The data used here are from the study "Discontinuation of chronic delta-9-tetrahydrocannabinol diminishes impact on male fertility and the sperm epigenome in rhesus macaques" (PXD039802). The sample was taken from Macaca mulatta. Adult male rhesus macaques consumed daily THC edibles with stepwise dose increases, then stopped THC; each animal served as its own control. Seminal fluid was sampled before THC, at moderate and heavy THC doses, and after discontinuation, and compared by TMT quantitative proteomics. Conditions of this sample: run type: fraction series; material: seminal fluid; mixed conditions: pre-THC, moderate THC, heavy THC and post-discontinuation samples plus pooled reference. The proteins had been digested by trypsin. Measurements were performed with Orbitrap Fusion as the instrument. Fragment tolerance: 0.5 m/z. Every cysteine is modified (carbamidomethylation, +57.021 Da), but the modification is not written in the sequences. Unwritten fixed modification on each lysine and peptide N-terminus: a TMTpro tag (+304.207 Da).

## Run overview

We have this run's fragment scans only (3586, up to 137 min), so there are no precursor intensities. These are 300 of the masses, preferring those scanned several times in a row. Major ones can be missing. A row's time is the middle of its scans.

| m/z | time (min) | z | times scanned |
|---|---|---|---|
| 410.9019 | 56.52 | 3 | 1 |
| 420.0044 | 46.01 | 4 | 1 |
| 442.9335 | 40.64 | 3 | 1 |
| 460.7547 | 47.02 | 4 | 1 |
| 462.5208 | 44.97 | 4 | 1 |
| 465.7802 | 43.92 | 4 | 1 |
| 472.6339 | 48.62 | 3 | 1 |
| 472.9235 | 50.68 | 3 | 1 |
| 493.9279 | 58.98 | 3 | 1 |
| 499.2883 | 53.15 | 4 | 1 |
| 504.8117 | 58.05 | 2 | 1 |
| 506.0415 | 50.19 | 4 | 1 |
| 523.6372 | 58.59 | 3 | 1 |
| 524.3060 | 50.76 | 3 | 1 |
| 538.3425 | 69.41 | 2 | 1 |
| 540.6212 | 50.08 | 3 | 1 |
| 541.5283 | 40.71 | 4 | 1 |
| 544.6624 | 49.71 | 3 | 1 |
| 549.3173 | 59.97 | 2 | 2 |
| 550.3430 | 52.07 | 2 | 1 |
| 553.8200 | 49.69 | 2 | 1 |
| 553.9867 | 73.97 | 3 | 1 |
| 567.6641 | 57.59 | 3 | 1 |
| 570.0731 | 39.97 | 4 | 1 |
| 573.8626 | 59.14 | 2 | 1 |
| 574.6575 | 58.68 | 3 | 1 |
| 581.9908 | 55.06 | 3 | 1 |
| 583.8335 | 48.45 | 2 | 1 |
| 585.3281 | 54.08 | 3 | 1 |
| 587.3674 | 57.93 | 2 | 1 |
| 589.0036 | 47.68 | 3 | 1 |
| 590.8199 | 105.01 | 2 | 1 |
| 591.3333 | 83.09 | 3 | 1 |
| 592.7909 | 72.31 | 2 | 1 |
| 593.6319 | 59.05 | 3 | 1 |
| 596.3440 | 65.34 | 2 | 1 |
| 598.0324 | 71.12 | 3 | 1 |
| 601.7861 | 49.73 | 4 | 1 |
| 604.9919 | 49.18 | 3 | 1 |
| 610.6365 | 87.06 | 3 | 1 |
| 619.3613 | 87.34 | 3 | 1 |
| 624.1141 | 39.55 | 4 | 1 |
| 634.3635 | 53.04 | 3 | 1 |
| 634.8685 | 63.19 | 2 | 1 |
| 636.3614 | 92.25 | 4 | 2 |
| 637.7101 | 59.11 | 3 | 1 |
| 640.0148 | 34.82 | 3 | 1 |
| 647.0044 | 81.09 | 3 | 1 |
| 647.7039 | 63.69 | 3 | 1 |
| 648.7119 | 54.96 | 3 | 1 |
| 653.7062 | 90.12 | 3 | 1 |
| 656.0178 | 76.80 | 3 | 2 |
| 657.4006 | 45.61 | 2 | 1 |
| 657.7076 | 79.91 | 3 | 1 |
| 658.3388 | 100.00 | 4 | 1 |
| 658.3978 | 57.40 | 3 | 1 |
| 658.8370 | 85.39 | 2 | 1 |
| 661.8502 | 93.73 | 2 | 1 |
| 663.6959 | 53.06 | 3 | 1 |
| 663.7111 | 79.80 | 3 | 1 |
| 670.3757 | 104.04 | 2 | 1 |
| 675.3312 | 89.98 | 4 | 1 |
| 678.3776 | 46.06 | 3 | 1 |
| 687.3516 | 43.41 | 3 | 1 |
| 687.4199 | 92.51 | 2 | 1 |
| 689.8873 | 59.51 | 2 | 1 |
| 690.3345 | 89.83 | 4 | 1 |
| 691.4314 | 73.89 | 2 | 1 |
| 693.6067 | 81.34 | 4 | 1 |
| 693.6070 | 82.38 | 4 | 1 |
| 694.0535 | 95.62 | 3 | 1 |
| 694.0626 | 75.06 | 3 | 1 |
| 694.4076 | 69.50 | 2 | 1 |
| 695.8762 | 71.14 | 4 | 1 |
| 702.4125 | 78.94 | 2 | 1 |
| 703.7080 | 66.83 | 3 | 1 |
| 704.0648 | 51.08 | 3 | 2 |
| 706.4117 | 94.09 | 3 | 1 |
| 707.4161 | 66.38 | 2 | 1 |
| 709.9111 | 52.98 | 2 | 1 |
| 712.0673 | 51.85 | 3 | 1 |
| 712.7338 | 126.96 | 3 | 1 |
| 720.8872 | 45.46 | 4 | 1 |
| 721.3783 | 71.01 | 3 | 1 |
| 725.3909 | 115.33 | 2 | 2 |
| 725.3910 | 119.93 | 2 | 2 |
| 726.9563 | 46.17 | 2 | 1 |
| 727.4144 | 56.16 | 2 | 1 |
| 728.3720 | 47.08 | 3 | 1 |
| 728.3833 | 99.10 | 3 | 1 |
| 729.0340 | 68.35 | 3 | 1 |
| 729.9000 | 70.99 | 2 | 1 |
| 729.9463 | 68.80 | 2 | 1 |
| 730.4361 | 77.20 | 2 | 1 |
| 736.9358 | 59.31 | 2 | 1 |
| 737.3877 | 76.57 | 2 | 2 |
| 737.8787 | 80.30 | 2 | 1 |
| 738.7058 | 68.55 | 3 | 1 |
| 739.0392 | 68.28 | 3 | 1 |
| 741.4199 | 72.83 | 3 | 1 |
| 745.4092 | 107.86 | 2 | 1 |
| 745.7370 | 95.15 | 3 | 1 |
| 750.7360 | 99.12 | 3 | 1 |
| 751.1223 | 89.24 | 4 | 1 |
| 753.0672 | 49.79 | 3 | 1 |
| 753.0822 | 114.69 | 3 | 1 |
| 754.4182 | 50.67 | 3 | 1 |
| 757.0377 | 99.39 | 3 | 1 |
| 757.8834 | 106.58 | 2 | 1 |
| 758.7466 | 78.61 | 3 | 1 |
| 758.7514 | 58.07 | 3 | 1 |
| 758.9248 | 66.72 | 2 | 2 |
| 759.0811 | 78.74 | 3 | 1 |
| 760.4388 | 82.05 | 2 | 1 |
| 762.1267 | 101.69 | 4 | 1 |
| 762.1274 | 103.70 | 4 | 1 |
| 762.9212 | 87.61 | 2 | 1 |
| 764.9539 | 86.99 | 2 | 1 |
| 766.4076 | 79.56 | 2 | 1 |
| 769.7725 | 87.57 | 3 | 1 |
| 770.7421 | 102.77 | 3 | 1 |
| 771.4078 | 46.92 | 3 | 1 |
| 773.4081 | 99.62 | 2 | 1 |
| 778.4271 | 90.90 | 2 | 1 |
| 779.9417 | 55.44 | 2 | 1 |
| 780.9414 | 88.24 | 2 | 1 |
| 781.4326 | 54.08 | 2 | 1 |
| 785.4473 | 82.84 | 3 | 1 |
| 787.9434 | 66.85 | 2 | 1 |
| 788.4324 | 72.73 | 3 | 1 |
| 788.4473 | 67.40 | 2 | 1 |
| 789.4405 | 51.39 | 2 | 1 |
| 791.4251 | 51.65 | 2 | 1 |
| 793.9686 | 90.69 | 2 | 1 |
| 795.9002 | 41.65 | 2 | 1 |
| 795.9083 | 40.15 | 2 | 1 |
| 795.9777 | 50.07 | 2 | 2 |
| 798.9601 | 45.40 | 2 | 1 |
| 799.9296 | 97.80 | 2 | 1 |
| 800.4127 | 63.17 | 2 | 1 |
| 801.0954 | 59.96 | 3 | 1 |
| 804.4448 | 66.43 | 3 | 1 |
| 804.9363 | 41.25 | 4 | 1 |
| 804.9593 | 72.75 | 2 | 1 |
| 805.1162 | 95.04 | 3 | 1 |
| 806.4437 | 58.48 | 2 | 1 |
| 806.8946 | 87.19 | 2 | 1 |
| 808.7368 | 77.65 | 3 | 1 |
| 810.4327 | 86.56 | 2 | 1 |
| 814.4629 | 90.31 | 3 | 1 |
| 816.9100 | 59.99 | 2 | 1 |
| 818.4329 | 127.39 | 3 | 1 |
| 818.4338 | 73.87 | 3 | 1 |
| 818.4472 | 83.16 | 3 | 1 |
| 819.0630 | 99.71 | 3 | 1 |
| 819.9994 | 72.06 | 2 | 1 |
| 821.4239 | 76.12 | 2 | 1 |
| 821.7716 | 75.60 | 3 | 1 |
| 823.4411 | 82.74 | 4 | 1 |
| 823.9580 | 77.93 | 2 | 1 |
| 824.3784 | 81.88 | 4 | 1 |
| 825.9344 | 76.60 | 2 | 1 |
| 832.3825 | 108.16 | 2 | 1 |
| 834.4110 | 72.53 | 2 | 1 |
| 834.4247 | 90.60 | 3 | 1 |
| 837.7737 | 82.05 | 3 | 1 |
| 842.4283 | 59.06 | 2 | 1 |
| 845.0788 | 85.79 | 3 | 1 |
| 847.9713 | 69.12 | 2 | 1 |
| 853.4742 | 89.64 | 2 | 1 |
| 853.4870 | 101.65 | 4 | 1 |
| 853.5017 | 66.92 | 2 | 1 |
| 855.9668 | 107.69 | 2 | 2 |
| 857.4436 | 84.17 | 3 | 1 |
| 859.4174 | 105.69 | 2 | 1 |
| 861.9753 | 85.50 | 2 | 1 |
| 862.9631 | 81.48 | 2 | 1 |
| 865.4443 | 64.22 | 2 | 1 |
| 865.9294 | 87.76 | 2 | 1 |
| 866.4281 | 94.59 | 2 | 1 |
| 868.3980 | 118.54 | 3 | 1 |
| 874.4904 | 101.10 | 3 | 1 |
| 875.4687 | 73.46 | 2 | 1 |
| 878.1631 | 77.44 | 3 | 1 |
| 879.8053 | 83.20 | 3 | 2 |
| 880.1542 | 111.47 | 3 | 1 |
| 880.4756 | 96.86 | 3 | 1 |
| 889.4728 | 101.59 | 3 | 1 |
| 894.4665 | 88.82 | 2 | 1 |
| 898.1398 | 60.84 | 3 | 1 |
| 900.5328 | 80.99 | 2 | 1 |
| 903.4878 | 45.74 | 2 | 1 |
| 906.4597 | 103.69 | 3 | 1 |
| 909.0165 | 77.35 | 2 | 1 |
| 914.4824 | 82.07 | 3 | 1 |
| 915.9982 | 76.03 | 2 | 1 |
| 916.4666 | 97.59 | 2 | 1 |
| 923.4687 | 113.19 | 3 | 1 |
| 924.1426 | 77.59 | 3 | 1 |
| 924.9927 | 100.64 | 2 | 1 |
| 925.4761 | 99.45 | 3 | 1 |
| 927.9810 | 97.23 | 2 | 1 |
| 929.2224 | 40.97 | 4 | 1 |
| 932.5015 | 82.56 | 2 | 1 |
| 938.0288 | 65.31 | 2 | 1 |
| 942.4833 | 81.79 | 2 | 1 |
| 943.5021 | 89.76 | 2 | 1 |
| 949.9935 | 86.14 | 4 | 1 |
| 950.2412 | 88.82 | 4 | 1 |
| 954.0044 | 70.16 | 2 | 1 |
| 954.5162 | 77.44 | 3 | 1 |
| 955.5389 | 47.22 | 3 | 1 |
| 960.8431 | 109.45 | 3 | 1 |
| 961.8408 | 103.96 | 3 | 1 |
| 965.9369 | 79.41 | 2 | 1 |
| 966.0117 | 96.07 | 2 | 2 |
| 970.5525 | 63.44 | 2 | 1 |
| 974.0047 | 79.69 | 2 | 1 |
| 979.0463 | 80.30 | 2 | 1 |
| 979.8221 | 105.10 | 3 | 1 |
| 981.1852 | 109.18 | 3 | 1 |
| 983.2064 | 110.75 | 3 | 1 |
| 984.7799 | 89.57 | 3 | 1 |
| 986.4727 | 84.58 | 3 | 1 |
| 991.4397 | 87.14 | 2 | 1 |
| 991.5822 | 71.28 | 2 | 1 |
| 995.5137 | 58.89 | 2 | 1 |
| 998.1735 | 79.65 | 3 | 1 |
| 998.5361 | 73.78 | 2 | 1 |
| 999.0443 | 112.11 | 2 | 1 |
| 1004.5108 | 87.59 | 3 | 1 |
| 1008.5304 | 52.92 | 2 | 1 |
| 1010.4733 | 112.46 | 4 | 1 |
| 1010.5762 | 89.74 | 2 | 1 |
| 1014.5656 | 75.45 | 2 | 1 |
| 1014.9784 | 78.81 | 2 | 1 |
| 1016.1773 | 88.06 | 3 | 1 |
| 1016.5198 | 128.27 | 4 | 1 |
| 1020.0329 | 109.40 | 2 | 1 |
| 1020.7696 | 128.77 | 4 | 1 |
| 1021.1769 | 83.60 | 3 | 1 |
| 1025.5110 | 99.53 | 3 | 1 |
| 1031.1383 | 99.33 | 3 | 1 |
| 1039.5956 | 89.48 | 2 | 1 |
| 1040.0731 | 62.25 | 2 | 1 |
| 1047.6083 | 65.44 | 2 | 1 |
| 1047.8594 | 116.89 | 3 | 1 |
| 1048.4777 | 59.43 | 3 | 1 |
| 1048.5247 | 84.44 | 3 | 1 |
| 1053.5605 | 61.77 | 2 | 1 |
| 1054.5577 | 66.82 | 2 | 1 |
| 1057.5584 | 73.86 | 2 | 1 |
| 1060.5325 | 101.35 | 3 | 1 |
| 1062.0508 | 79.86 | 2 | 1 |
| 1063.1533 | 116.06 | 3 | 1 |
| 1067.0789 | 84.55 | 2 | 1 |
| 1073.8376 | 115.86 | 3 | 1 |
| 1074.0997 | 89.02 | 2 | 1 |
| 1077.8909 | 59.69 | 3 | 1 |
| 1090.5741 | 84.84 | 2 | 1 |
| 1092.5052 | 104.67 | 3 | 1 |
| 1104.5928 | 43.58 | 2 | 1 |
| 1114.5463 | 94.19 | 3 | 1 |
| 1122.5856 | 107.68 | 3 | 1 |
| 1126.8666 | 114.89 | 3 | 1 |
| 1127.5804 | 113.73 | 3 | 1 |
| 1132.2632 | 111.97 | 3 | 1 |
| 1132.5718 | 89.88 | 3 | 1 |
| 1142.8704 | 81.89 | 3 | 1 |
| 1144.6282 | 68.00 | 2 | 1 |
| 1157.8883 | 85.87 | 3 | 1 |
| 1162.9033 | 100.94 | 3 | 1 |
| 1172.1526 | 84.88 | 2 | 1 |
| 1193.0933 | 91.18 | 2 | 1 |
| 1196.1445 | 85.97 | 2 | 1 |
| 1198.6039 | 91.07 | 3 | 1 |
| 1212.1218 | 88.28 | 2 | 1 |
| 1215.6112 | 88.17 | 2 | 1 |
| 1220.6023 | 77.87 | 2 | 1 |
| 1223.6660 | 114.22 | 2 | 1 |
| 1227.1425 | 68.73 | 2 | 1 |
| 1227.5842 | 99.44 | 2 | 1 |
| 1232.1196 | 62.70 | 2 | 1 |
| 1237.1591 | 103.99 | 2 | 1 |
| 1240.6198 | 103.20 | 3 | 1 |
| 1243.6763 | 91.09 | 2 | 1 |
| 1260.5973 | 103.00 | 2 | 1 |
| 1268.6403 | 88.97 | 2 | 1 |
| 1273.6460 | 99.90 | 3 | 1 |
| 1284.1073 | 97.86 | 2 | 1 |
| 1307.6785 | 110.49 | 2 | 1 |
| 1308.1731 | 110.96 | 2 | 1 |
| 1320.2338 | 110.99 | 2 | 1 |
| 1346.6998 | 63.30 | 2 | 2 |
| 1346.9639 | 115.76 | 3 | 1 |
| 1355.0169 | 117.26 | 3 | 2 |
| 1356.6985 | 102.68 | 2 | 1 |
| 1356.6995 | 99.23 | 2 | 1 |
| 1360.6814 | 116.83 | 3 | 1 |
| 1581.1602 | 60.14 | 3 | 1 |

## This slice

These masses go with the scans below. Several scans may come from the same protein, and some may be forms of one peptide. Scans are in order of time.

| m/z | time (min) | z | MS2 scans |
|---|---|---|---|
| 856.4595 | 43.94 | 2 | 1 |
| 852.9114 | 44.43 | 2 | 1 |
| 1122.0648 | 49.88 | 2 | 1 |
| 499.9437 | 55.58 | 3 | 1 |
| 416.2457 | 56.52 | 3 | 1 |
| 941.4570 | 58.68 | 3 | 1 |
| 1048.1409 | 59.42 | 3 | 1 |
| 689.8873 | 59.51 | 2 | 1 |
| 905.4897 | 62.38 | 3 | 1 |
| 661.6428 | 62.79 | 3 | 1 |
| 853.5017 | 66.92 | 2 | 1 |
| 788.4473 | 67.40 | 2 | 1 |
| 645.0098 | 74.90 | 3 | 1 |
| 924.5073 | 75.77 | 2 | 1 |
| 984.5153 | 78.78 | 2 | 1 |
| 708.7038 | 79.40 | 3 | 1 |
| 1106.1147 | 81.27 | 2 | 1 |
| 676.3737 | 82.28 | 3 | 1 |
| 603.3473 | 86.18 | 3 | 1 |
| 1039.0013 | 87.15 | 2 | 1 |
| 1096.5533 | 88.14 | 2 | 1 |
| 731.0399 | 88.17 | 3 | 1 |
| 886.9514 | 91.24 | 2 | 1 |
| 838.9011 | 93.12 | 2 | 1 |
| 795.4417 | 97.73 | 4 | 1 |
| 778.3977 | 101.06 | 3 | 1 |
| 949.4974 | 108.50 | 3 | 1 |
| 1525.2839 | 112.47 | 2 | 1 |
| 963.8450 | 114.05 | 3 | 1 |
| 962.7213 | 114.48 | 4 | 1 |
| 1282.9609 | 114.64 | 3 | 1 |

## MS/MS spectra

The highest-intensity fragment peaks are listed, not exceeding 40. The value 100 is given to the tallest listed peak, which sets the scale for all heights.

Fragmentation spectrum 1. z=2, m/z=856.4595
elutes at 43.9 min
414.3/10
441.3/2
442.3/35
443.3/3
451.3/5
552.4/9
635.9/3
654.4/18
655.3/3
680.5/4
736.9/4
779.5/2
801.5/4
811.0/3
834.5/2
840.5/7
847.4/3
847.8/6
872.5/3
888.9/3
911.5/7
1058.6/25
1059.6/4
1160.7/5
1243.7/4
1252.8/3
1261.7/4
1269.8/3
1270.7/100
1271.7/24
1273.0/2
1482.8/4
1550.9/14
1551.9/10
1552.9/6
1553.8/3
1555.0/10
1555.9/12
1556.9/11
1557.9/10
Peak identities:
* 451.3 = y1 +K
* 552.4 = y2 +T
* 680.5 = y3 +Q
* 840.5 = y4 +C
* 911.5 = y5 +A
* 1058.6 = y6 +F
* 1270.7 = y8 +PD
* 635.9 = y8++
* 442.3 = b1 +H
* 654.4 = b3 +PD
* 801.5 = b4 +F
* 872.5 = b5 +A
* 1160.7 = b7 +CQ
* 1261.7 = b8 +T
* 1252.8 = y8-H2O
* 1243.7 = b8-H2O
* 414.3 = a1
* 847.4 = precursor-H2O++
* 443.3 = b1 iso1
* 655.3 = b3 iso1
* 1059.6 = y6 iso1
* 1271.7 = y8 iso1
Candidate sequences:
1. HPDFACQTK, 99%

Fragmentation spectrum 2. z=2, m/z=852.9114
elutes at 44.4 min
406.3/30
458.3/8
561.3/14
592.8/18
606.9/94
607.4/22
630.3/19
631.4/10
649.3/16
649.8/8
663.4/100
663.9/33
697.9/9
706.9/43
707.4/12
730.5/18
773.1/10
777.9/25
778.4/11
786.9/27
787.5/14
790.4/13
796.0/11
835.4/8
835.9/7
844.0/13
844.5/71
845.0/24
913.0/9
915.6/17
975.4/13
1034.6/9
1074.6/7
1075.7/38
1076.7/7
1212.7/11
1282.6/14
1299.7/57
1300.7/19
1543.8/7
Peak identities:
* 630.3 = y5
* 790.4 = y6 +C
* 975.4 = y8 +NA
* 1074.6 = y9 +V
* 1299.7 = y12 +PGA
* 406.3 = b1 +T
* 730.5 = b5
* 915.6 = b7 +NA
* 1075.7 = b8 +C
* 1212.7 = b9 +H
* 606.9 = b9++
* 663.4 = b10++ +I
* 706.9 = b11++ +S
* 786.9 = b12++ +C
* 592.8 = y11-H2O++
* 1282.6 = y12-NH3
* 844.0 = precursor-H2O++
* 1076.7 = b8 iso1
* 1300.7 = y12 iso1
Candidate sequences:
1. TPGAVNACHISCN, 99%

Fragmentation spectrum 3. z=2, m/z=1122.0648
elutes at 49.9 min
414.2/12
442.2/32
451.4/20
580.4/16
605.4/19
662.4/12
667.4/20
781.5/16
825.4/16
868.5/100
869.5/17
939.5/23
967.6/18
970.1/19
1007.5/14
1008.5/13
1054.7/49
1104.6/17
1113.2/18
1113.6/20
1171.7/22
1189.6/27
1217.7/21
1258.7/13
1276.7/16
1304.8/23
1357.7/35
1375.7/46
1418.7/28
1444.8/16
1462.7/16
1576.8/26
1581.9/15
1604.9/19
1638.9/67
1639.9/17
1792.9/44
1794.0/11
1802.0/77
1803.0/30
Peak identities:
* 451.4 = y1 +K
* 580.4 = y2 +E
* 667.4 = y3 +S
* 781.5 = y4 +N
* 868.5 = y5 +S
* 967.6 = y6 +V
* 1054.7 = y7 +S
* 1217.7 = y8 +Y
* 1304.8 = y9 +S
* 1418.7 = y10 +N
* 1581.9 = y11 +Y
* 1638.9 = y12 +G
* 1802.0 = y13 +Y
* 442.2 = b1 +H
* 605.4 = b2 +Y
* 662.4 = b3 +G
* 825.4 = b4 +Y
* 939.5 = b5 +N
* 1189.6 = b7 +SY
* 1276.7 = b8 +S
* 1375.7 = b9 +V
* 1462.7 = b10 +S
* 1576.8 = b11 +N
* 1792.9 = b13 +SE
* 1171.7 = b7-H2O
* 1258.7 = b8-H2O
* 1357.7 = b9-H2O
* 1444.8 = b10-H2O
* 414.2 = a1
* 1113.2 = precursor-H2O++
* 869.5 = y5 iso1
* 1639.9 = y12 iso1
* 1794.0 = b13 iso1
* 1803.0 = y13 iso1
Candidate sequences:
1. HYGYNSYSVSNSEK, 99%

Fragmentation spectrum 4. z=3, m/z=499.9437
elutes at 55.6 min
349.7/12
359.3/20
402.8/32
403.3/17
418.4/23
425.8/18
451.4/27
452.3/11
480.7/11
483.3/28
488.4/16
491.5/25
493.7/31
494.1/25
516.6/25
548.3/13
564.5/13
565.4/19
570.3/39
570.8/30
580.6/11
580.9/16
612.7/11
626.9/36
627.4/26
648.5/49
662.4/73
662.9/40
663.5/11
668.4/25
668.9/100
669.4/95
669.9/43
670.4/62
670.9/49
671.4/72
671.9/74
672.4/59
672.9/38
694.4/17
Peak identities:
* 359.3 = y3 +LAR
* 488.4 = y4 +E
* 648.5 = y5 +C
* 402.8 = y6++ +R
* 418.4 = b1 +I
* 565.4 = b2 +F
* 694.4 = b3 +E
* 425.8 = b4++ +R
* 570.3 = b6++ +CE
* 626.9 = b7++ +L
* 662.4 = b8++ +A
* 494.1 = precursor-H2O+++
Candidate sequences:
1. IFERCELAR, 99%

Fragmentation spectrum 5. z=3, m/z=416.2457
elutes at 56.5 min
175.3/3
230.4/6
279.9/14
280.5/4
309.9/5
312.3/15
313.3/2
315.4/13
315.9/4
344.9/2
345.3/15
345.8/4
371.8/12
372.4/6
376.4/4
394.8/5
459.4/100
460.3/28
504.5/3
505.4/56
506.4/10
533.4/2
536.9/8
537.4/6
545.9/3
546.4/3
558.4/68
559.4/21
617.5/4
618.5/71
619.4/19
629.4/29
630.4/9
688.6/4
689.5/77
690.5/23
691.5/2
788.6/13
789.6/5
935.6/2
Peak identities:
* 175.3 = y1 +R
* 312.3 = y2 +H
* 459.4 = y3 +F
* 230.4 = y3++
* 558.4 = y4 +V
* 279.9 = y4++
* 629.4 = y5 +A
* 315.4 = y5++
* 371.8 = y6++ +L
* 376.4 = b1 +A
* 505.4 = b2 +E
* 618.5 = b3 +L
* 689.5 = b4 +A
* 345.3 = b4++
* 788.6 = b5 +V
* 394.8 = b5++
* 935.6 = b6 +F
* 536.9 = b7++ +H
* 460.3 = y3 iso1
* 506.4 = b2 iso1
* 559.4 = y4 iso1
* 619.4 = b3 iso1
* 630.4 = y5 iso1
* 690.5 = b4 iso1
* 789.6 = b5 iso1
Candidate sequences:
1. AELAVFHR, 99%

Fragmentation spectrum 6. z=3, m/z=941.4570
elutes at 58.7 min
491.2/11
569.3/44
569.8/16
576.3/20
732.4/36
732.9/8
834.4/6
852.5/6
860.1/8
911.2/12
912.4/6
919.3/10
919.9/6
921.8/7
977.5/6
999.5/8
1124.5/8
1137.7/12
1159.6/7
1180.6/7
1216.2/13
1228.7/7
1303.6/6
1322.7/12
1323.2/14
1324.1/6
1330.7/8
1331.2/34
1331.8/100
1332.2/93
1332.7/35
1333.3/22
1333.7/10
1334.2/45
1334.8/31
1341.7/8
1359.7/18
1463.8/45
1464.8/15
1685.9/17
Peak identities:
* 576.3 = y5
* 1137.7 = y7 +KE
* 569.3 = y7++
* 1463.8 = y10 +PND
* 732.4 = y10++
* 1180.6 = y18++
* 1216.2 = y19++ +A
* 852.5 = b6
* 999.5 = b7 +F
* 1159.6 = b8 +C
* 1359.7 = b10 +SL
* 1685.9 = b13 +PND
* 1124.5 = b15++ +KE
* 1228.7 = b9-H2O
* 1341.7 = b10-H2O
* 1464.8 = y10 iso1
Candidate sequences:
1. SAGCATFCSLPNDKEGSCPR, 90%

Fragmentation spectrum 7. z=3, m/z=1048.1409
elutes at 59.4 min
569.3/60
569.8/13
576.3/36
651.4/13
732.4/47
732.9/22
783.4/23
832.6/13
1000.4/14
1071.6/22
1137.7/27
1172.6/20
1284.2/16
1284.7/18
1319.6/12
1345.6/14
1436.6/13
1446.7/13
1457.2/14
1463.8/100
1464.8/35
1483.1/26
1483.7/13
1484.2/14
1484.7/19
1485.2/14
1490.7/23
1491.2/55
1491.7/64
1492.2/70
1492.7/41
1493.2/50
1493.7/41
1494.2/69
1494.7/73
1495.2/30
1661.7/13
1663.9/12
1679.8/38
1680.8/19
Against scan 6, the neutral mass is about 320.05 Da heavier. The peaks in common include scan 6's y5, y7, y7++, y10 and y10++. Shifted by that mass, divided by the ion's charge: scan 6's b6 to 1172.6 (b8 here), b7 to 1319.6 (b9 here), b10 to 1679.8 (b12 here), b15++ to 1284.2 (b17++ here).
Peak identities:
* 576.3 = y5
* 1137.7 = y7 +KE
* 569.3 = y7++
* 1463.8 = y10 +PND
* 732.4 = y10++
* 1663.9 = y12 +SL
* 832.6 = y12++
* 783.4 = b4
* 1000.4 = b6 +GC
* 1071.6 = b7 +A
* 1172.6 = b8 +T
* 1319.6 = b9 +F
* 1679.8 = b12 +CSL
* 1284.2 = b17++
* 1436.6 = b20++ +GSC
* 1484.7 = b21++ +P
* 1446.7 = y10-NH3
* 1661.7 = b12-H2O
* 1464.8 = y10 iso1
* 1680.8 = b12 iso1
Candidate sequences:
1. CCSAGCATFCSLPNDKEGSCPR, 99%

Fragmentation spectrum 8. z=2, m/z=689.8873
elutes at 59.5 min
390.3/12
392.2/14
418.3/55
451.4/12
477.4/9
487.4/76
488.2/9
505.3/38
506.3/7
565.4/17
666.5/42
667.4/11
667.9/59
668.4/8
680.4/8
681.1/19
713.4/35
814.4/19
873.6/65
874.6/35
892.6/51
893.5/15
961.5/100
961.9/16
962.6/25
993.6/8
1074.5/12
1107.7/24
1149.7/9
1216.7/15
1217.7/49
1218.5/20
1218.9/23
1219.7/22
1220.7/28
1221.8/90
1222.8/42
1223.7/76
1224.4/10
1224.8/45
Peak identities:
* 487.4 = y4
* 713.4 = y6 +PE
* 814.4 = y7 +T
* 961.5 = y8 +F
* 418.3 = b1 +I
* 565.4 = b2 +F
* 666.5 = b3 +T
* 892.6 = b5 +PE
* 993.6 = b6 +T
* 1107.7 = b7 +N
* 390.3 = a1
* 681.1 = precursor-H2O++
* 488.2 = y4 iso1
* 667.4 = b3 iso1
* 893.5 = b5 iso1
Candidate sequences:
1. IFTPETNPR, 99%

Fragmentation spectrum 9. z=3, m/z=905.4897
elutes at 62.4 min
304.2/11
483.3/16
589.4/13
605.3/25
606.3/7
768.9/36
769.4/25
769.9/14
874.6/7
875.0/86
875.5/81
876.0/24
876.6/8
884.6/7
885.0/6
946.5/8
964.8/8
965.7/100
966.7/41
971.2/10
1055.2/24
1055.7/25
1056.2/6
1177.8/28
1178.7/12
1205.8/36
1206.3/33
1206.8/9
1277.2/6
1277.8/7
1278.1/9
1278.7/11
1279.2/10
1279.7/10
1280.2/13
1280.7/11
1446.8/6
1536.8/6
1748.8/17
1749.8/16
Peak identities:
* 304.2 = y2 +ER
* 605.3 = y4 +WD
* 946.5 = y7 +PED
* 1536.8 = y10 +ASK
* 768.9 = y10++
* 1748.8 = y12 +PD
* 875.0 = y12++
* 965.7 = b3 +IKD
* 483.3 = b3++
* 1177.8 = b5 +PD
* 589.4 = b5++
* 884.6 = b8++ +ASK
* 1055.2 = b11++ +PED
* 1205.8 = b13++ +WD
* 606.3 = y4 iso1
* 966.7 = b3 iso1
* 1178.7 = b5 iso1
* 1749.8 = y12 iso1
Candidate sequences:
1. IKDPDASKPEDWDER selected as M+1, 40%

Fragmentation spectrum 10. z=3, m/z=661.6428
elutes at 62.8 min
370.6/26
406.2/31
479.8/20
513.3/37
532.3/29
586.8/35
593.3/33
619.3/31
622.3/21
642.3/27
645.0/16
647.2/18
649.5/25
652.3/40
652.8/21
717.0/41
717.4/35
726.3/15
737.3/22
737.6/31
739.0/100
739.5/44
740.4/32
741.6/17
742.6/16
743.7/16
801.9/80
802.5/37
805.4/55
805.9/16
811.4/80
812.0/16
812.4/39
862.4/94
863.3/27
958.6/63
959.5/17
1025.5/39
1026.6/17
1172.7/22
Peak identities:
* 532.3 = y4
* 619.3 = y5 +S
* 805.4 = y7 +GE
* 862.4 = y8 +G
* 1025.5 = y9 +Y
* 513.3 = y9++
* 1172.7 = y10 +F
* 586.8 = y10++
* 622.3 = y11++ +A
* 593.3 = b2 +CQ
* 811.4 = b4 +FA
* 958.6 = b5 +F
* 479.8 = b5++
* 726.3 = b10++
* 717.4 = b10-H2O++
* 863.3 = y8 iso1
* 959.5 = b5 iso1
* 1026.6 = y9 iso1
Candidate sequences:
1. CQFAFYGGESGYHR, 99%

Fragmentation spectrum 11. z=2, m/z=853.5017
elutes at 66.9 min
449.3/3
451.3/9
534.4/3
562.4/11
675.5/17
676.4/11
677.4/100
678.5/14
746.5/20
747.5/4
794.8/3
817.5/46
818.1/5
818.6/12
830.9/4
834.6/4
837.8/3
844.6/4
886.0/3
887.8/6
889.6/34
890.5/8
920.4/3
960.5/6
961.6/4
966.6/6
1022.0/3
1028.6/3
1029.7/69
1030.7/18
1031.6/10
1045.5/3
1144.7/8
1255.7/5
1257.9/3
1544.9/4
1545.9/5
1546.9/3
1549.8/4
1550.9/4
Peak identities:
* 451.3 = y1 +K
* 677.4 = y3 +PE
* 889.6 = y5 +PD
* 960.5 = y6 +A
* 1031.6 = y7 +A
* 1144.7 = y8 +I
* 1257.9 = y9 +I
* 449.3 = b2 +GS
* 562.4 = b3 +I
* 675.5 = b4 +I
* 746.5 = b5 +A
* 817.5 = b6 +A
* 1029.7 = b8 +PD
* 1255.7 = b10 +PE
* 534.4 = a3
* 844.6 = precursor-H2O++
* 678.5 = y3 iso1
* 747.5 = b5 iso1
* 890.5 = y5 iso1
* 961.6 = y6 iso1
* 1030.7 = b8 iso1
Candidate sequences:
1. GSIIAAPDPEK, 99%

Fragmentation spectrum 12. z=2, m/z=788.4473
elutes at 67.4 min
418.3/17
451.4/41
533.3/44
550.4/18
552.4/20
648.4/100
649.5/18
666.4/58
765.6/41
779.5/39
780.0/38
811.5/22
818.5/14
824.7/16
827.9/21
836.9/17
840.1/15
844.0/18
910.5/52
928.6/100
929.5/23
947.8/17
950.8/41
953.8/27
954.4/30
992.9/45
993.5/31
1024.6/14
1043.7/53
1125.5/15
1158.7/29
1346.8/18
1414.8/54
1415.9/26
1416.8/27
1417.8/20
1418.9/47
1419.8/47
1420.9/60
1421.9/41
Peak identities:
* 451.4 = y1 +K
* 552.4 = y2 +T
* 666.4 = y3 +N
* 765.6 = y4 +V
* 928.6 = y5 +Y
* 1043.7 = y6 +D
* 1158.7 = y7 +D
* 418.3 = b1 +L
* 533.3 = b2 +D
* 648.4 = b3 +D
* 811.5 = b4 +Y
* 910.5 = b5 +V
* 1024.6 = b6 +N
* 1125.5 = b7 +T
* 779.5 = precursor-H2O++
* 929.5 = y5 iso1
Candidate sequences:
1. LDDYVNTK, 99%

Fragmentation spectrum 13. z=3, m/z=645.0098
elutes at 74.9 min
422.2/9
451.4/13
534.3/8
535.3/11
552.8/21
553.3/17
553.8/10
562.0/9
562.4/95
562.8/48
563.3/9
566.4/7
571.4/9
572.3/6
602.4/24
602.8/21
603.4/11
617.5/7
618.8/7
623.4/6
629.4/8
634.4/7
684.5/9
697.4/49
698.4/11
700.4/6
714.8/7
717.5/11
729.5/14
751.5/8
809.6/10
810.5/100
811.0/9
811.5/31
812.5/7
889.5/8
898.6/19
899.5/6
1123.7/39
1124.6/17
Peak identities:
* 422.2 = y3 +HEH
* 535.3 = y4 +I
* 811.5 = y6 +YL
* 898.6 = y7 +S
* 1123.7 = y9 +PQ
* 618.8 = y10++ +L
* 700.4 = y11++ +Y
* 534.3 = b3 +AGT
* 697.4 = b4 +Y
* 810.5 = b5 +L
* 562.0 = b8++ +PQS
* 552.8 = b8-H2O++
* 634.4 = b9-H2O++
* 889.5 = b13++ or b6-H2O
* 698.4 = b4 iso1
* 812.5 = y6 iso1
* 899.5 = y7 iso1
* 1124.6 = y9 iso1
Candidate sequences:
1. AGTYLPQSYLIHEH, 99%

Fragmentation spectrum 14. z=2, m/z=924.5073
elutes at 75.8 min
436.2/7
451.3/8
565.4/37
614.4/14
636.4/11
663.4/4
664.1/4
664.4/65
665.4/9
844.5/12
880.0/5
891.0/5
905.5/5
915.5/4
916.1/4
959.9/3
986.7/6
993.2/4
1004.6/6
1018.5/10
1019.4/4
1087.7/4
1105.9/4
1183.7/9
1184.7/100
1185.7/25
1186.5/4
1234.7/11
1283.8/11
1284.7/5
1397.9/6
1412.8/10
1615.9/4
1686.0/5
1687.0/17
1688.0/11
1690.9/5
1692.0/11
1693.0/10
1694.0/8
Peak identities:
* 451.3 = y1 +K
* 614.4 = y2 +Y
* 844.5 = y4 +TE
* 1184.7 = y8
* 1283.8 = y9 +V
* 1412.8 = y10 +E
* 436.2 = b1 +M
* 565.4 = b2 +E
* 664.4 = b3 +V
* 905.5 = b6 +PGS
* 1004.6 = b7 +V
* 1234.7 = b9 +TE
* 1397.9 = b10 +Y
* 986.7 = b7-H2O
* 636.4 = a3
* 915.5 = precursor-H2O++
* 665.4 = b3 iso1
* 1185.7 = y8 iso1
* 1284.7 = y9 iso1
Candidate sequences:
1. MEVPGSVTEYK, 99%

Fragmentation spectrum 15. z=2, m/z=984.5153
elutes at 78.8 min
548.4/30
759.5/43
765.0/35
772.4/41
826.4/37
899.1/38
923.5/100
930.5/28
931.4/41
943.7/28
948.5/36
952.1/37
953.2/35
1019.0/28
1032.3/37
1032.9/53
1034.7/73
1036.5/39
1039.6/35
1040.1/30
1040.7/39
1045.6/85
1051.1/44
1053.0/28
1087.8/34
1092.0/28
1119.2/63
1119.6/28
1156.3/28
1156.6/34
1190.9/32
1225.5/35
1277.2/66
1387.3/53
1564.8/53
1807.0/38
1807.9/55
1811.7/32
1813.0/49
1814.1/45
Peak identities:
* 772.4 = y4
* 1045.6 = y6 +WS
* 1564.8 = y11
* 923.5 = b6
Candidate sequences:
1. VSSTEDWSFSSK, 90%

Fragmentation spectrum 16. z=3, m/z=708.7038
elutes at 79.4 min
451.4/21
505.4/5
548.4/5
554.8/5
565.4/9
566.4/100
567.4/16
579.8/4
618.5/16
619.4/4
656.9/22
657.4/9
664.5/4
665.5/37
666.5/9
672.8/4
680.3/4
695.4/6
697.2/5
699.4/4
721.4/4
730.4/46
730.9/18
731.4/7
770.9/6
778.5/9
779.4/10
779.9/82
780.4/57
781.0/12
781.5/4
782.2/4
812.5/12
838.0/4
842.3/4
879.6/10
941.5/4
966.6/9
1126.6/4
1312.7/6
Peak identities:
* 451.4 = y1 +K
* 566.4 = y2 +D
* 665.5 = y3 +V
* 812.5 = y4 +F
* 941.5 = y5 +E
* 579.8 = y7++ +CG
* 505.4 = b2 +SI
* 618.5 = b3 +I
* 778.5 = b4 +C
* 879.6 = b5 +T
* 966.6 = b6 +S
* 1126.6 = b7 +C
* 1312.7 = b9 +GE
* 656.9 = b9++
* 730.4 = b10++ +F
* 779.9 = b11++ +V
* 548.4 = y2-H2O
* 554.8 = b7-H2O++
* 721.4 = b10-H2O++
* 770.9 = b11-H2O++
* 567.4 = y2 iso1
* 619.4 = b3 iso1
* 666.5 = y3 iso1
Candidate sequences:
1. SIICTSCGEFVDK, 99%

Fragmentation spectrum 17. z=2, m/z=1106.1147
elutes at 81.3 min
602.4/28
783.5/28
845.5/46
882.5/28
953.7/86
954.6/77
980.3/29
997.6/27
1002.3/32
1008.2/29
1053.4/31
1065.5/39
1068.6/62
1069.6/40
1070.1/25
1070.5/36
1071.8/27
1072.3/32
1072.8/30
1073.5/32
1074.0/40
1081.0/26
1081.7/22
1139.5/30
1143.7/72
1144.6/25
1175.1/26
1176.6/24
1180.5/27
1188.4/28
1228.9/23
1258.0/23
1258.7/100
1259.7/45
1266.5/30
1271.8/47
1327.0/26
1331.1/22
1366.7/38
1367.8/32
Peak identities:
* 783.5 = y4
* 882.5 = y5 +V
* 953.7 = y6 +A
* 1068.6 = y7 +D
* 1139.5 = y8 +A
* 1366.7 = y10 +NI
* 602.4 = b3 +ALL
* 845.5 = b5 +QD
* 1143.7 = b8 +NIA
* 1258.7 = b9 +D
* 1069.6 = y7 iso1
* 1144.6 = b8 iso1
* 1259.7 = b9 iso1
* 1367.8 = y10 iso1
Candidate sequences:
1. ALLQDNIADAVTCAK, 99%

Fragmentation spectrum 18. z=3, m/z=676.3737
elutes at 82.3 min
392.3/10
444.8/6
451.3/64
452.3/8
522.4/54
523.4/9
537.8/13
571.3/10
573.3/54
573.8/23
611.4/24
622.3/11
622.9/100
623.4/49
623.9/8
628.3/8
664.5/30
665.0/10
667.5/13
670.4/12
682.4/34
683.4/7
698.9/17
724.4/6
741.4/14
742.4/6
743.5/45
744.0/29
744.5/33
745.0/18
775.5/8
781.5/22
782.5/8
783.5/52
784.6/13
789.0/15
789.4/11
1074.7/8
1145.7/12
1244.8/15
Peak identities:
* 451.3 = y1 +K
* 522.4 = y2 +A
* 682.4 = y3 +C
* 783.5 = y4 +T
* 392.3 = y4++
* 741.4 = y11++
* 775.5 = b4
* 444.8 = b5++ +I
* 1074.7 = b7 +AD
* 537.8 = b7++
* 1145.7 = b8 +A
* 573.3 = b8++
* 1244.8 = b9 +V
* 622.9 = b9++
* 789.0 = b12++ +TCA
* 664.5 = b10-H2O++ or y3-H2O
* 452.3 = y1 iso1
* 523.4 = y2 iso1
* 683.4 = y3 iso1
* 784.6 = y4 iso1
Candidate sequences:
1. LQDNIADAVTCAK, 99%

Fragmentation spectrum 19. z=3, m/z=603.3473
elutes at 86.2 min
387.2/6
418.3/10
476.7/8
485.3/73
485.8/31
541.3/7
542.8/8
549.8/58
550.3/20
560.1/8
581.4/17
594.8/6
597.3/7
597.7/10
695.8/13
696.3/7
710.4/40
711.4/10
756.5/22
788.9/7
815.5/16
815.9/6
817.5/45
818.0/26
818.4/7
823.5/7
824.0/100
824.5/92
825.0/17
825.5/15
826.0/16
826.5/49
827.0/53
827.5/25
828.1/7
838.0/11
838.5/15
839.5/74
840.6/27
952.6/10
Peak identities:
* 387.2 = y6++
* 485.3 = y8++ +PV
* 549.8 = y9++ +E
* 695.8 = y11++ +YE
* 418.3 = b1 +L
* 581.4 = b2 +Y
* 710.4 = b3 +E
* 839.5 = b4 +E
* 817.5 = b11++
* 756.5 = y6-NH3
* 597.7 = precursor-H2O+++
* 711.4 = b3 iso1
* 840.6 = b4 iso1
Candidate sequences:
1. LYEEPVSELLRR, 99%

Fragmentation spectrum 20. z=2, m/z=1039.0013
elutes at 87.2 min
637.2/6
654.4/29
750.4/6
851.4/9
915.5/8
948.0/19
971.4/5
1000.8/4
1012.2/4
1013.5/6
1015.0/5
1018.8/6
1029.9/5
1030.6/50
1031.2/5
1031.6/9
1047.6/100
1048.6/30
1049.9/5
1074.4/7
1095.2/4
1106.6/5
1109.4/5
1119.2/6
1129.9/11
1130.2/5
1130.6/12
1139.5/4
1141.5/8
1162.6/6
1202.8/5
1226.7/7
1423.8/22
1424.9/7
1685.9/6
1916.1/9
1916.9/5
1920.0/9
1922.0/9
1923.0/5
Peak identities:
* 637.2 = y5
* 851.4 = y7 +TL
* 1047.6 = y9 +PV
* 1162.6 = y10 +D
* 1685.9 = y14
* 654.4 = b3 +SFD
* 915.5 = b5 +NF
* 1226.7 = b8 +DPV
* 1013.5 = b6-NH3
* 1109.4 = b7-H2O
* 1423.8 = y12 or b10-NH3
* 1048.6 = y9 iso1
Candidate sequences:
1. SFDNFDPVTLSSCQR, 99%

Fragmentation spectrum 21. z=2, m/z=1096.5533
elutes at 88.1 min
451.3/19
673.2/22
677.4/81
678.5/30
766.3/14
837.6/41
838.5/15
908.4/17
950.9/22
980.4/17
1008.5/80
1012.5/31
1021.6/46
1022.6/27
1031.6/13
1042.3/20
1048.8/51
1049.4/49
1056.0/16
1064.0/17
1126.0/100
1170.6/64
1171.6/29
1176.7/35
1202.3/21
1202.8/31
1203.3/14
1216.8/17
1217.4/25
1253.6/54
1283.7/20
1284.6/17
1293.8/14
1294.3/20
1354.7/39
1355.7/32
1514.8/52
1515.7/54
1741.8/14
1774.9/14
Peak identities:
* 451.3 = y1 +K
* 908.4 = y5
* 1021.6 = y6 +L
* 1354.7 = y9 +FAD
* 1514.8 = y10 +C
* 1170.6 = b8
* 1283.7 = b9 +L
* 677.4 = y3 or b4
* 837.6 = y4 or b5
* 1022.6 = y6 iso1
* 1171.6 = b8 iso1
* 1284.6 = b9 iso1
* 1355.7 = y9 iso1
* 1515.7 = y10 iso1
Candidate sequences:
1. LSGDCFADLACPEK selected as M+1, 99%

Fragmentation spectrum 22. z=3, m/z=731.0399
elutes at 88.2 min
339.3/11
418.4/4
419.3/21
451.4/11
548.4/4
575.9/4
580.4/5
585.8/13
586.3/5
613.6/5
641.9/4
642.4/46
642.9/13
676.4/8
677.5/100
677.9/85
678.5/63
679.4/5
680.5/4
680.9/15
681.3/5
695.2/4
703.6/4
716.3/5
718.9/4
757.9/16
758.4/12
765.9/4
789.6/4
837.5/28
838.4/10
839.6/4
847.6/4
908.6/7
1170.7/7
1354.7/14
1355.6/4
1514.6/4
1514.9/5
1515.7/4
Peak identities:
* 451.4 = y1 +K
* 580.4 = y2 +E
* 908.6 = y5 +ACP
* 418.4 = b1 +L
* 1170.7 = b8
* 585.8 = b8++
* 642.4 = b9++ +L
* 339.3 = y3++ or b4++
* 419.3 = y4++ or b5++
* 677.5 = y3 or b4
* 677.9 = y9++ or b10++
* 757.9 = y10++ or b11++
* 837.5 = y4 or b5
* 1354.7 = b10 or y9
Candidate sequences:
1. LSGDCFADLACPEK, 99%

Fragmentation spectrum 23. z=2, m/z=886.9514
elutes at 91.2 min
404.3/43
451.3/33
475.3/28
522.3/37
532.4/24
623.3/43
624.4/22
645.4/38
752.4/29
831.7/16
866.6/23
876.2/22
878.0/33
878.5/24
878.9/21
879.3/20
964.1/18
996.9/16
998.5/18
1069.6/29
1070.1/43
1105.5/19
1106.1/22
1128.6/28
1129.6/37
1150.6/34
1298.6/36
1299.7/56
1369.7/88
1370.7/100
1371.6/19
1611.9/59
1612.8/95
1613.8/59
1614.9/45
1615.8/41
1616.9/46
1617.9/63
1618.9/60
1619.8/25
Peak identities:
* 623.3 = y5
* 752.4 = y6 +E
* 1128.6 = y9 +SCE
* 1298.6 = y11 +GL
* 1369.7 = y12 +A
* 404.3 = b1 +V
* 475.3 = b2 +A
* 532.4 = b3 +G
* 645.4 = b4 +L
* 1150.6 = b8
* 878.0 = precursor-H2O++
* 624.4 = y5 iso1
Candidate sequences:
1. VAGLSCEEMGFLR, 99%

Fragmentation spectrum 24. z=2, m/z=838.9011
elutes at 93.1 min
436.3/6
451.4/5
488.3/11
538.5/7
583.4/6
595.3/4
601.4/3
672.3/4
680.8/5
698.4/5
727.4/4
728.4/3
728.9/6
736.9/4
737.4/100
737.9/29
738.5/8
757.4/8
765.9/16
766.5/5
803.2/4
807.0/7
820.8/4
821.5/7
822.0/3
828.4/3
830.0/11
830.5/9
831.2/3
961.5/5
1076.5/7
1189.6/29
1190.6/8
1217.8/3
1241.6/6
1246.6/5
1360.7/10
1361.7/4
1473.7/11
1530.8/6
Peak identities:
* 488.3 = y5
* 601.4 = y6 +L
* 1241.6 = y12
* 436.3 = b1 +M
* 583.4 = b2 +F
* 727.4 = b4 +GS
* 961.5 = b6 +SM[Oxidation]
* 1189.6 = b8 +DL
* 1246.6 = b9 +G
* 1360.7 = b10 +N
* 1473.7 = b11 +L
* 1530.8 = b12 +G
* 698.4 = y7-H2O
* 830.0 = precursor-H2O++
* 1190.6 = b8 iso1
* 1361.7 = b10 iso1
Candidate sequences:
1. MFGSSM[Oxidation]DLGNLGQ, 98%

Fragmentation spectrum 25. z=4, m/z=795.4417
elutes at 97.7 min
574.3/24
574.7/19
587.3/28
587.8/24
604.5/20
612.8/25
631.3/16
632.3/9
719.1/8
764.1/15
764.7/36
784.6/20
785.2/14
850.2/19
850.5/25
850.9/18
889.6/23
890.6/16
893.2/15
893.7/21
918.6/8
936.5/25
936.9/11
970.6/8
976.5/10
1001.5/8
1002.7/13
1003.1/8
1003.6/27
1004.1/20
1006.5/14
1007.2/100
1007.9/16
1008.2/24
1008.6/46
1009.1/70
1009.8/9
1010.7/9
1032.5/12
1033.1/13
Peak identities:
* 631.3 = y5
* 918.6 = y13++
* 1032.5 = y15++ +ID
* 604.5 = b3 +TVV
* 889.6 = b6 +LGD
* 1002.7 = b7 +L
* 1003.6 = b13++
* 890.6 = b6 iso1
Candidate sequences:
1. TVVLGDLLIDDKDTIRGDEETPR, 90%

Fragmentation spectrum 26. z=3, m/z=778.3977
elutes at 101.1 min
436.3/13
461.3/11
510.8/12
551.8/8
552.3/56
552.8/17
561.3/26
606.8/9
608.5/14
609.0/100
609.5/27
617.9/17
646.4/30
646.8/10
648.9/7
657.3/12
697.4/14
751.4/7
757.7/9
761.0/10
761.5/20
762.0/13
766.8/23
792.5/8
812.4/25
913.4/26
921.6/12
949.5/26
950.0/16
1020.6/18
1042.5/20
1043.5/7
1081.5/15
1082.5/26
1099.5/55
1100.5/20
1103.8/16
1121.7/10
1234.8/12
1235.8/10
Peak identities:
* 436.3 = y3 +FNR
* 697.4 = y5 +NM[Oxidation]
* 812.4 = y6 +D
* 913.4 = y7 +T
* 1042.5 = y8 +E
* 1099.5 = y9 +G
* 606.8 = y10++ +I
* 657.3 = y11++ +T
* 792.5 = b4
* 921.6 = b5 +E
* 1020.6 = b6 +V
* 1121.7 = b7 +T
* 1234.8 = b8 +I
* 617.9 = b8++
* 646.4 = b9++ +G
* 761.5 = b11++ +ET
* 1081.5 = y9-H2O
* 609.0 = b8-H2O++
* 949.5 = b14++ or y16-H2O++
* 1043.5 = y8 iso1
* 1100.5 = y9 iso1
* 1235.8 = b8 iso1
Candidate sequences:
1. ILFNEVTIGETDNM[Oxidation]FNR, 99%

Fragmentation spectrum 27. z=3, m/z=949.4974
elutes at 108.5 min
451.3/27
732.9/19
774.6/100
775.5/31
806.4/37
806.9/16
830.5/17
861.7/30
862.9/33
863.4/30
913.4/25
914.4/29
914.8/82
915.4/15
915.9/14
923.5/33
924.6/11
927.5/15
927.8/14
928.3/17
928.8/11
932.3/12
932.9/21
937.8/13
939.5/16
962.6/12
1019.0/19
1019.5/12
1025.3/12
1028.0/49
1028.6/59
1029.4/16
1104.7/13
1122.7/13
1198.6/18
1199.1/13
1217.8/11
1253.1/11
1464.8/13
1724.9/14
Peak identities:
* 451.3 = y1 +K
* 774.6 = y4 +PLL
* 861.7 = y5 +S
* 1122.7 = y7 +CT
* 914.4 = y13++
* 1019.0 = y15++ +LP
* 923.5 = b5
* 1464.8 = b10
* 1724.9 = b12 +FI
* 862.9 = b12++
* 1104.7 = y7-H2O
* 1217.8 = y8-H2O
* 1028.0 = b15-H2O++
* 806.4 = b11++ or y11++
* 962.6 = y6 or y14++
* 775.5 = y4 iso1
* 924.6 = b5 iso1
Candidate sequences:
1. EM[Oxidation]NDLPDTEVFICTSPLLK, 99%

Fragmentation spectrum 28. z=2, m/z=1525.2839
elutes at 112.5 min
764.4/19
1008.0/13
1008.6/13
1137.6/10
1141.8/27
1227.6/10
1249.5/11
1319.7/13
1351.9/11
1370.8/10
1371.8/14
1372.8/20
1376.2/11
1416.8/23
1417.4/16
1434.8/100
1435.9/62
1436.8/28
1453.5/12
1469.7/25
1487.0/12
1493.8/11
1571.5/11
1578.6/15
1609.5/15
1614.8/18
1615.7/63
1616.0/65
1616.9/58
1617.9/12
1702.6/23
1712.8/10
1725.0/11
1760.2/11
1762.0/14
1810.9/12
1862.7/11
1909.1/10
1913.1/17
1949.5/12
Peak identities:
* 1141.8 = y7
* 1434.8 = y10 +PPV
* 1913.1 = y14
* 764.4 = b4
* 1137.6 = b7 +PYL
* 1616.0 = b11
* 1909.1 = b14 +PPV
* 1416.8 = y10-H2O
* 1319.7 = b9-H2O or y9-H2O
* 1712.8 = b12 or y12
* 1435.9 = y10 iso1
* 1616.9 = b11 iso1
Candidate sequences:
1. SQEDPYLSIYDPPVPDFAIM[Oxidation]K, 90%

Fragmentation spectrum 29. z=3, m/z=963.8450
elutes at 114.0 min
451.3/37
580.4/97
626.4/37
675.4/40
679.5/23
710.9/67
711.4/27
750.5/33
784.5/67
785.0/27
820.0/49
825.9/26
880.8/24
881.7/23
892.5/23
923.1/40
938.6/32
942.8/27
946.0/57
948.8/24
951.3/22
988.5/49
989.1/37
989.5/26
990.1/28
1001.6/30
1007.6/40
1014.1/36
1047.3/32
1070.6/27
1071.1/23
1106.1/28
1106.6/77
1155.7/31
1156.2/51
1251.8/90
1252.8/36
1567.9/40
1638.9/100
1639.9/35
Peak identities:
* 451.3 = y1 +K
* 580.4 = y2 +E
* 679.5 = y3 +V
* 750.5 = y4 +A
* 1251.8 = y8
* 626.4 = y8++
* 892.5 = y13++
* 1007.6 = b6
* 1106.6 = b7 +V
* 710.9 = b10++ +NEA
* 1567.9 = b11 +F
* 784.5 = b11++
* 1638.9 = b12 +A
* 820.0 = b12++
* 1014.1 = b15++ +PQY
* 1070.6 = b16++ +L
* 1106.1 = b17++ +A
* 1155.7 = b18++ +V
* 1252.8 = y8 iso1
* 1639.9 = b12 iso1
Candidate sequences:
1. DMDLVEVNEAFAPQYLAVEK, 90%

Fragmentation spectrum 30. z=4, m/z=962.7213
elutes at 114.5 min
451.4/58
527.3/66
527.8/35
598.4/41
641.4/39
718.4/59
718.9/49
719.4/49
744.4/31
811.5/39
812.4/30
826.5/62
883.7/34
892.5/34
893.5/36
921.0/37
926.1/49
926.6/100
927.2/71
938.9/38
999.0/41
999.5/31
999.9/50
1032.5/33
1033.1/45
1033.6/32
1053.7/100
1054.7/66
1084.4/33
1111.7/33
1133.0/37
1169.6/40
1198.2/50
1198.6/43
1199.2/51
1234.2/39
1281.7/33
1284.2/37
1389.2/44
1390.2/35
Peak identities:
* 451.4 = y1 +K
* 598.4 = y2 +F
* 744.4 = y10++
* 1032.5 = y16++
* 1111.7 = y18++ +GT
* 811.5 = b4
* 1281.7 = b9
* 892.5 = b15++
* 921.0 = b16++ +G
* 999.0 = b18++ +GV
* 1053.7 = y6 or b7
Candidate sequences:
1. DFMIQGGDITAGDGTGGVSIYGETFPDENFK selected as M+1, 75%
2. DFMIQGGDITAGDGTGGVSIYGETFPDEN[Deamidated]FK, 10%

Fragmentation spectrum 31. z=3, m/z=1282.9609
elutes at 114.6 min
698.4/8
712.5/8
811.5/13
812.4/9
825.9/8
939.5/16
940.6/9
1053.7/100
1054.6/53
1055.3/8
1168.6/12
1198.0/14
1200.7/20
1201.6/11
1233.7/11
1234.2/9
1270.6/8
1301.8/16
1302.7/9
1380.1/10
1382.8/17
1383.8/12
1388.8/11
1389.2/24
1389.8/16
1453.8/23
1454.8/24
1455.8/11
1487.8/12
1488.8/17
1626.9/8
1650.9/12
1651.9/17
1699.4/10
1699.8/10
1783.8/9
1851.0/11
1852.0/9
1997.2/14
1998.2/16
Peak identities:
* 712.5 = y3 +NFK
* 1053.7 = y6 +PDE
* 1200.7 = y7 +F
* 1301.8 = y8 +T
* 1487.8 = y10 +GE
* 1650.9 = y11 +Y
* 825.9 = y11++
* 1851.0 = y13 +SI
* 1198.0 = y20++
* 1454.8 = y26++
* 698.4 = b3 +DFM
* 811.5 = b4 +I
* 1168.6 = b8
* 1382.8 = b10 +IT
* 1453.8 = b11 +A
* 1783.8 = b15
* 939.5 = b5 or y5-NH3
* 1388.8 = b25-H2O++ or y24-H2O++
* 1054.6 = y6 iso1
* 1201.6 = y7 iso1
* 1302.7 = y8 iso1
* 1383.8 = b10 iso1
* 1852.0 = y13 iso1
Candidate sequences:
1. DFMIQGGDITAGDGTGGVSIYGETFPDENFK, 90%

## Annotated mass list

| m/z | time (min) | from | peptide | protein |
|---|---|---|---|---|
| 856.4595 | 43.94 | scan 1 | HPDFACQTK | UPAR/Ly6 domain-containing protein (A0A5F8AFE9) |
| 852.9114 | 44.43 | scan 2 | TPGAVNACHISCN | LYZ |
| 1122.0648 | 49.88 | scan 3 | HYGYNSYSVSNSEK | CTSB |
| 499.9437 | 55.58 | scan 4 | IFERCELAR | LYZ |
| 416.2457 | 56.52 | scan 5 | AELAVFHR | MAN2C1 |
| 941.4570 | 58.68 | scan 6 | SAGCATFCSLPNDKEGSCPR | WFDC2 |
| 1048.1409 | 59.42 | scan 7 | CCSAGCATFCSLPNDKEGSCPR | WFDC2 |
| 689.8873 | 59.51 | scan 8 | IFTPETNPR | PLG |
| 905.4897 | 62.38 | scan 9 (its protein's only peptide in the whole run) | IKDPDASKPEDWDER selected as M+1 (only a guess) | CALR, if the peptide is right (rests on one peptide) |
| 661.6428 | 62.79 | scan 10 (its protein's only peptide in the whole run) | CQFAFYGGESGYHR | SLC44A2 (rests on one peptide) |
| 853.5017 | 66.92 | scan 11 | GSIIAAPDPEK | MAN2C1 |
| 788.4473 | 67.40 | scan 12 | LDDYVNTK | PLG |
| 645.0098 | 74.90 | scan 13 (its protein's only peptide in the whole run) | AGTYLPQSYLIHEH | ITM2B (rests on one peptide) |
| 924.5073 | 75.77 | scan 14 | MEVPGSVTEYK | MPI |
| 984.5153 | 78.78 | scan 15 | VSSTEDWSFSSK | MANBA |
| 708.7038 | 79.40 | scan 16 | SIICTSCGEFVDK | UPAR/Ly6 domain-containing protein (A0A5F8AFE9) |
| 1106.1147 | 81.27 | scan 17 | ALLQDNIADAVTCAK | LYZ |
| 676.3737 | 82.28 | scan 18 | LQDNIADAVTCAK | LYZ |
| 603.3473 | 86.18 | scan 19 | LYEEPVSELLRR | MANBA |
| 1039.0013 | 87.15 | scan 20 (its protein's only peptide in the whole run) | SFDNFDPVTLSSCQR | PAPPA (rests on one peptide) |
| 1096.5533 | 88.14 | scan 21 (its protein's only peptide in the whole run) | LSGDCFADLACPEK selected as M+1 | SLIT2 (rests on one peptide) |
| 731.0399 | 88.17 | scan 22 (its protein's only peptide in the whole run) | LSGDCFADLACPEK | SLIT2 (rests on one peptide) |
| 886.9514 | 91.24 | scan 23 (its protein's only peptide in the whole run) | VAGLSCEEMGFLR | HPN (rests on one peptide) |
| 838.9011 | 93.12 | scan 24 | MFGSSM[Oxidation]DLGNLGQ | PRKAR2A |
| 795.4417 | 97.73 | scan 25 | TVVLGDLLIDDKDTIRGDEETPR | NT5C |
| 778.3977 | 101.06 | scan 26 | ILFNEVTIGETDNM[Oxidation]FNR | MANBA |
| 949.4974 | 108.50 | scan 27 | EM[Oxidation]NDLPDTEVFICTSPLLK | NT5C |
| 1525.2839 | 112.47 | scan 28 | SQEDPYLSIYDPPVPDFAIM[Oxidation]K | MPI |
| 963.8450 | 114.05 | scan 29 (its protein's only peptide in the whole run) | DMDLVEVNEAFAPQYLAVEK | ACAA2 (rests on one peptide) |
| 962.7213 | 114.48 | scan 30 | DFMIQGGDITAGDGTGGVSIYGETFPDENFK selected as M+1 (uncertain) | PPIC |
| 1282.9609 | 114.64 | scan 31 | DFMIQGGDITAGDGTGGVSIYGETFPDENFK | PPIC |

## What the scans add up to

- Scans 1 and 16: 2 peptides of UPAR/Ly6 domain-containing protein (A0A5F8AFE9). These scans cover residues 33-45 and 58-66 of its 132 residues.
- Scans 2, 4, 17 and 18: 4 peptides of Lysozyme C (LYZ, P30201). These scans cover residues 20-28 and 88-115 of its 148 residues.
- Scans 5 and 11: 2 peptides of Alpha-mannosidase 2C1 (MAN2C1, I0FGW0). These scans cover residues 159-169 and 176-183 of its 1040 residues.
- Scans 6 and 7: 2 peptides of WAP four-disulfide core domain protein 2 (WFDC2, F7HII1). These scans cover residues 60-81 of its 123 residues.
- Scans 8 and 12: 2 peptides of Plasminogen (PLG, P12545). These scans cover residues 22-29 and 515-523 of its 810 residues.
- Scans 14 and 28: 2 peptides of Mannose-6-phosphate isomerase (MPI, G7MYC5). These scans cover residues 329-360 of its 423 residues.
- Scans 15, 19 and 26: 3 peptides of Beta-mannosidase (MANBA, A0A1D5QDB9). These scans cover residues 109-125, 569-580 and 749-760 of its 919 residues.
- Scans 25 and 27: 2 peptides of 5'(3')-deoxyribonucleotidase, cytosolic type (NT5C, F7C8U4). These scans cover residues 86-104 and 135-157 of its 201 residues.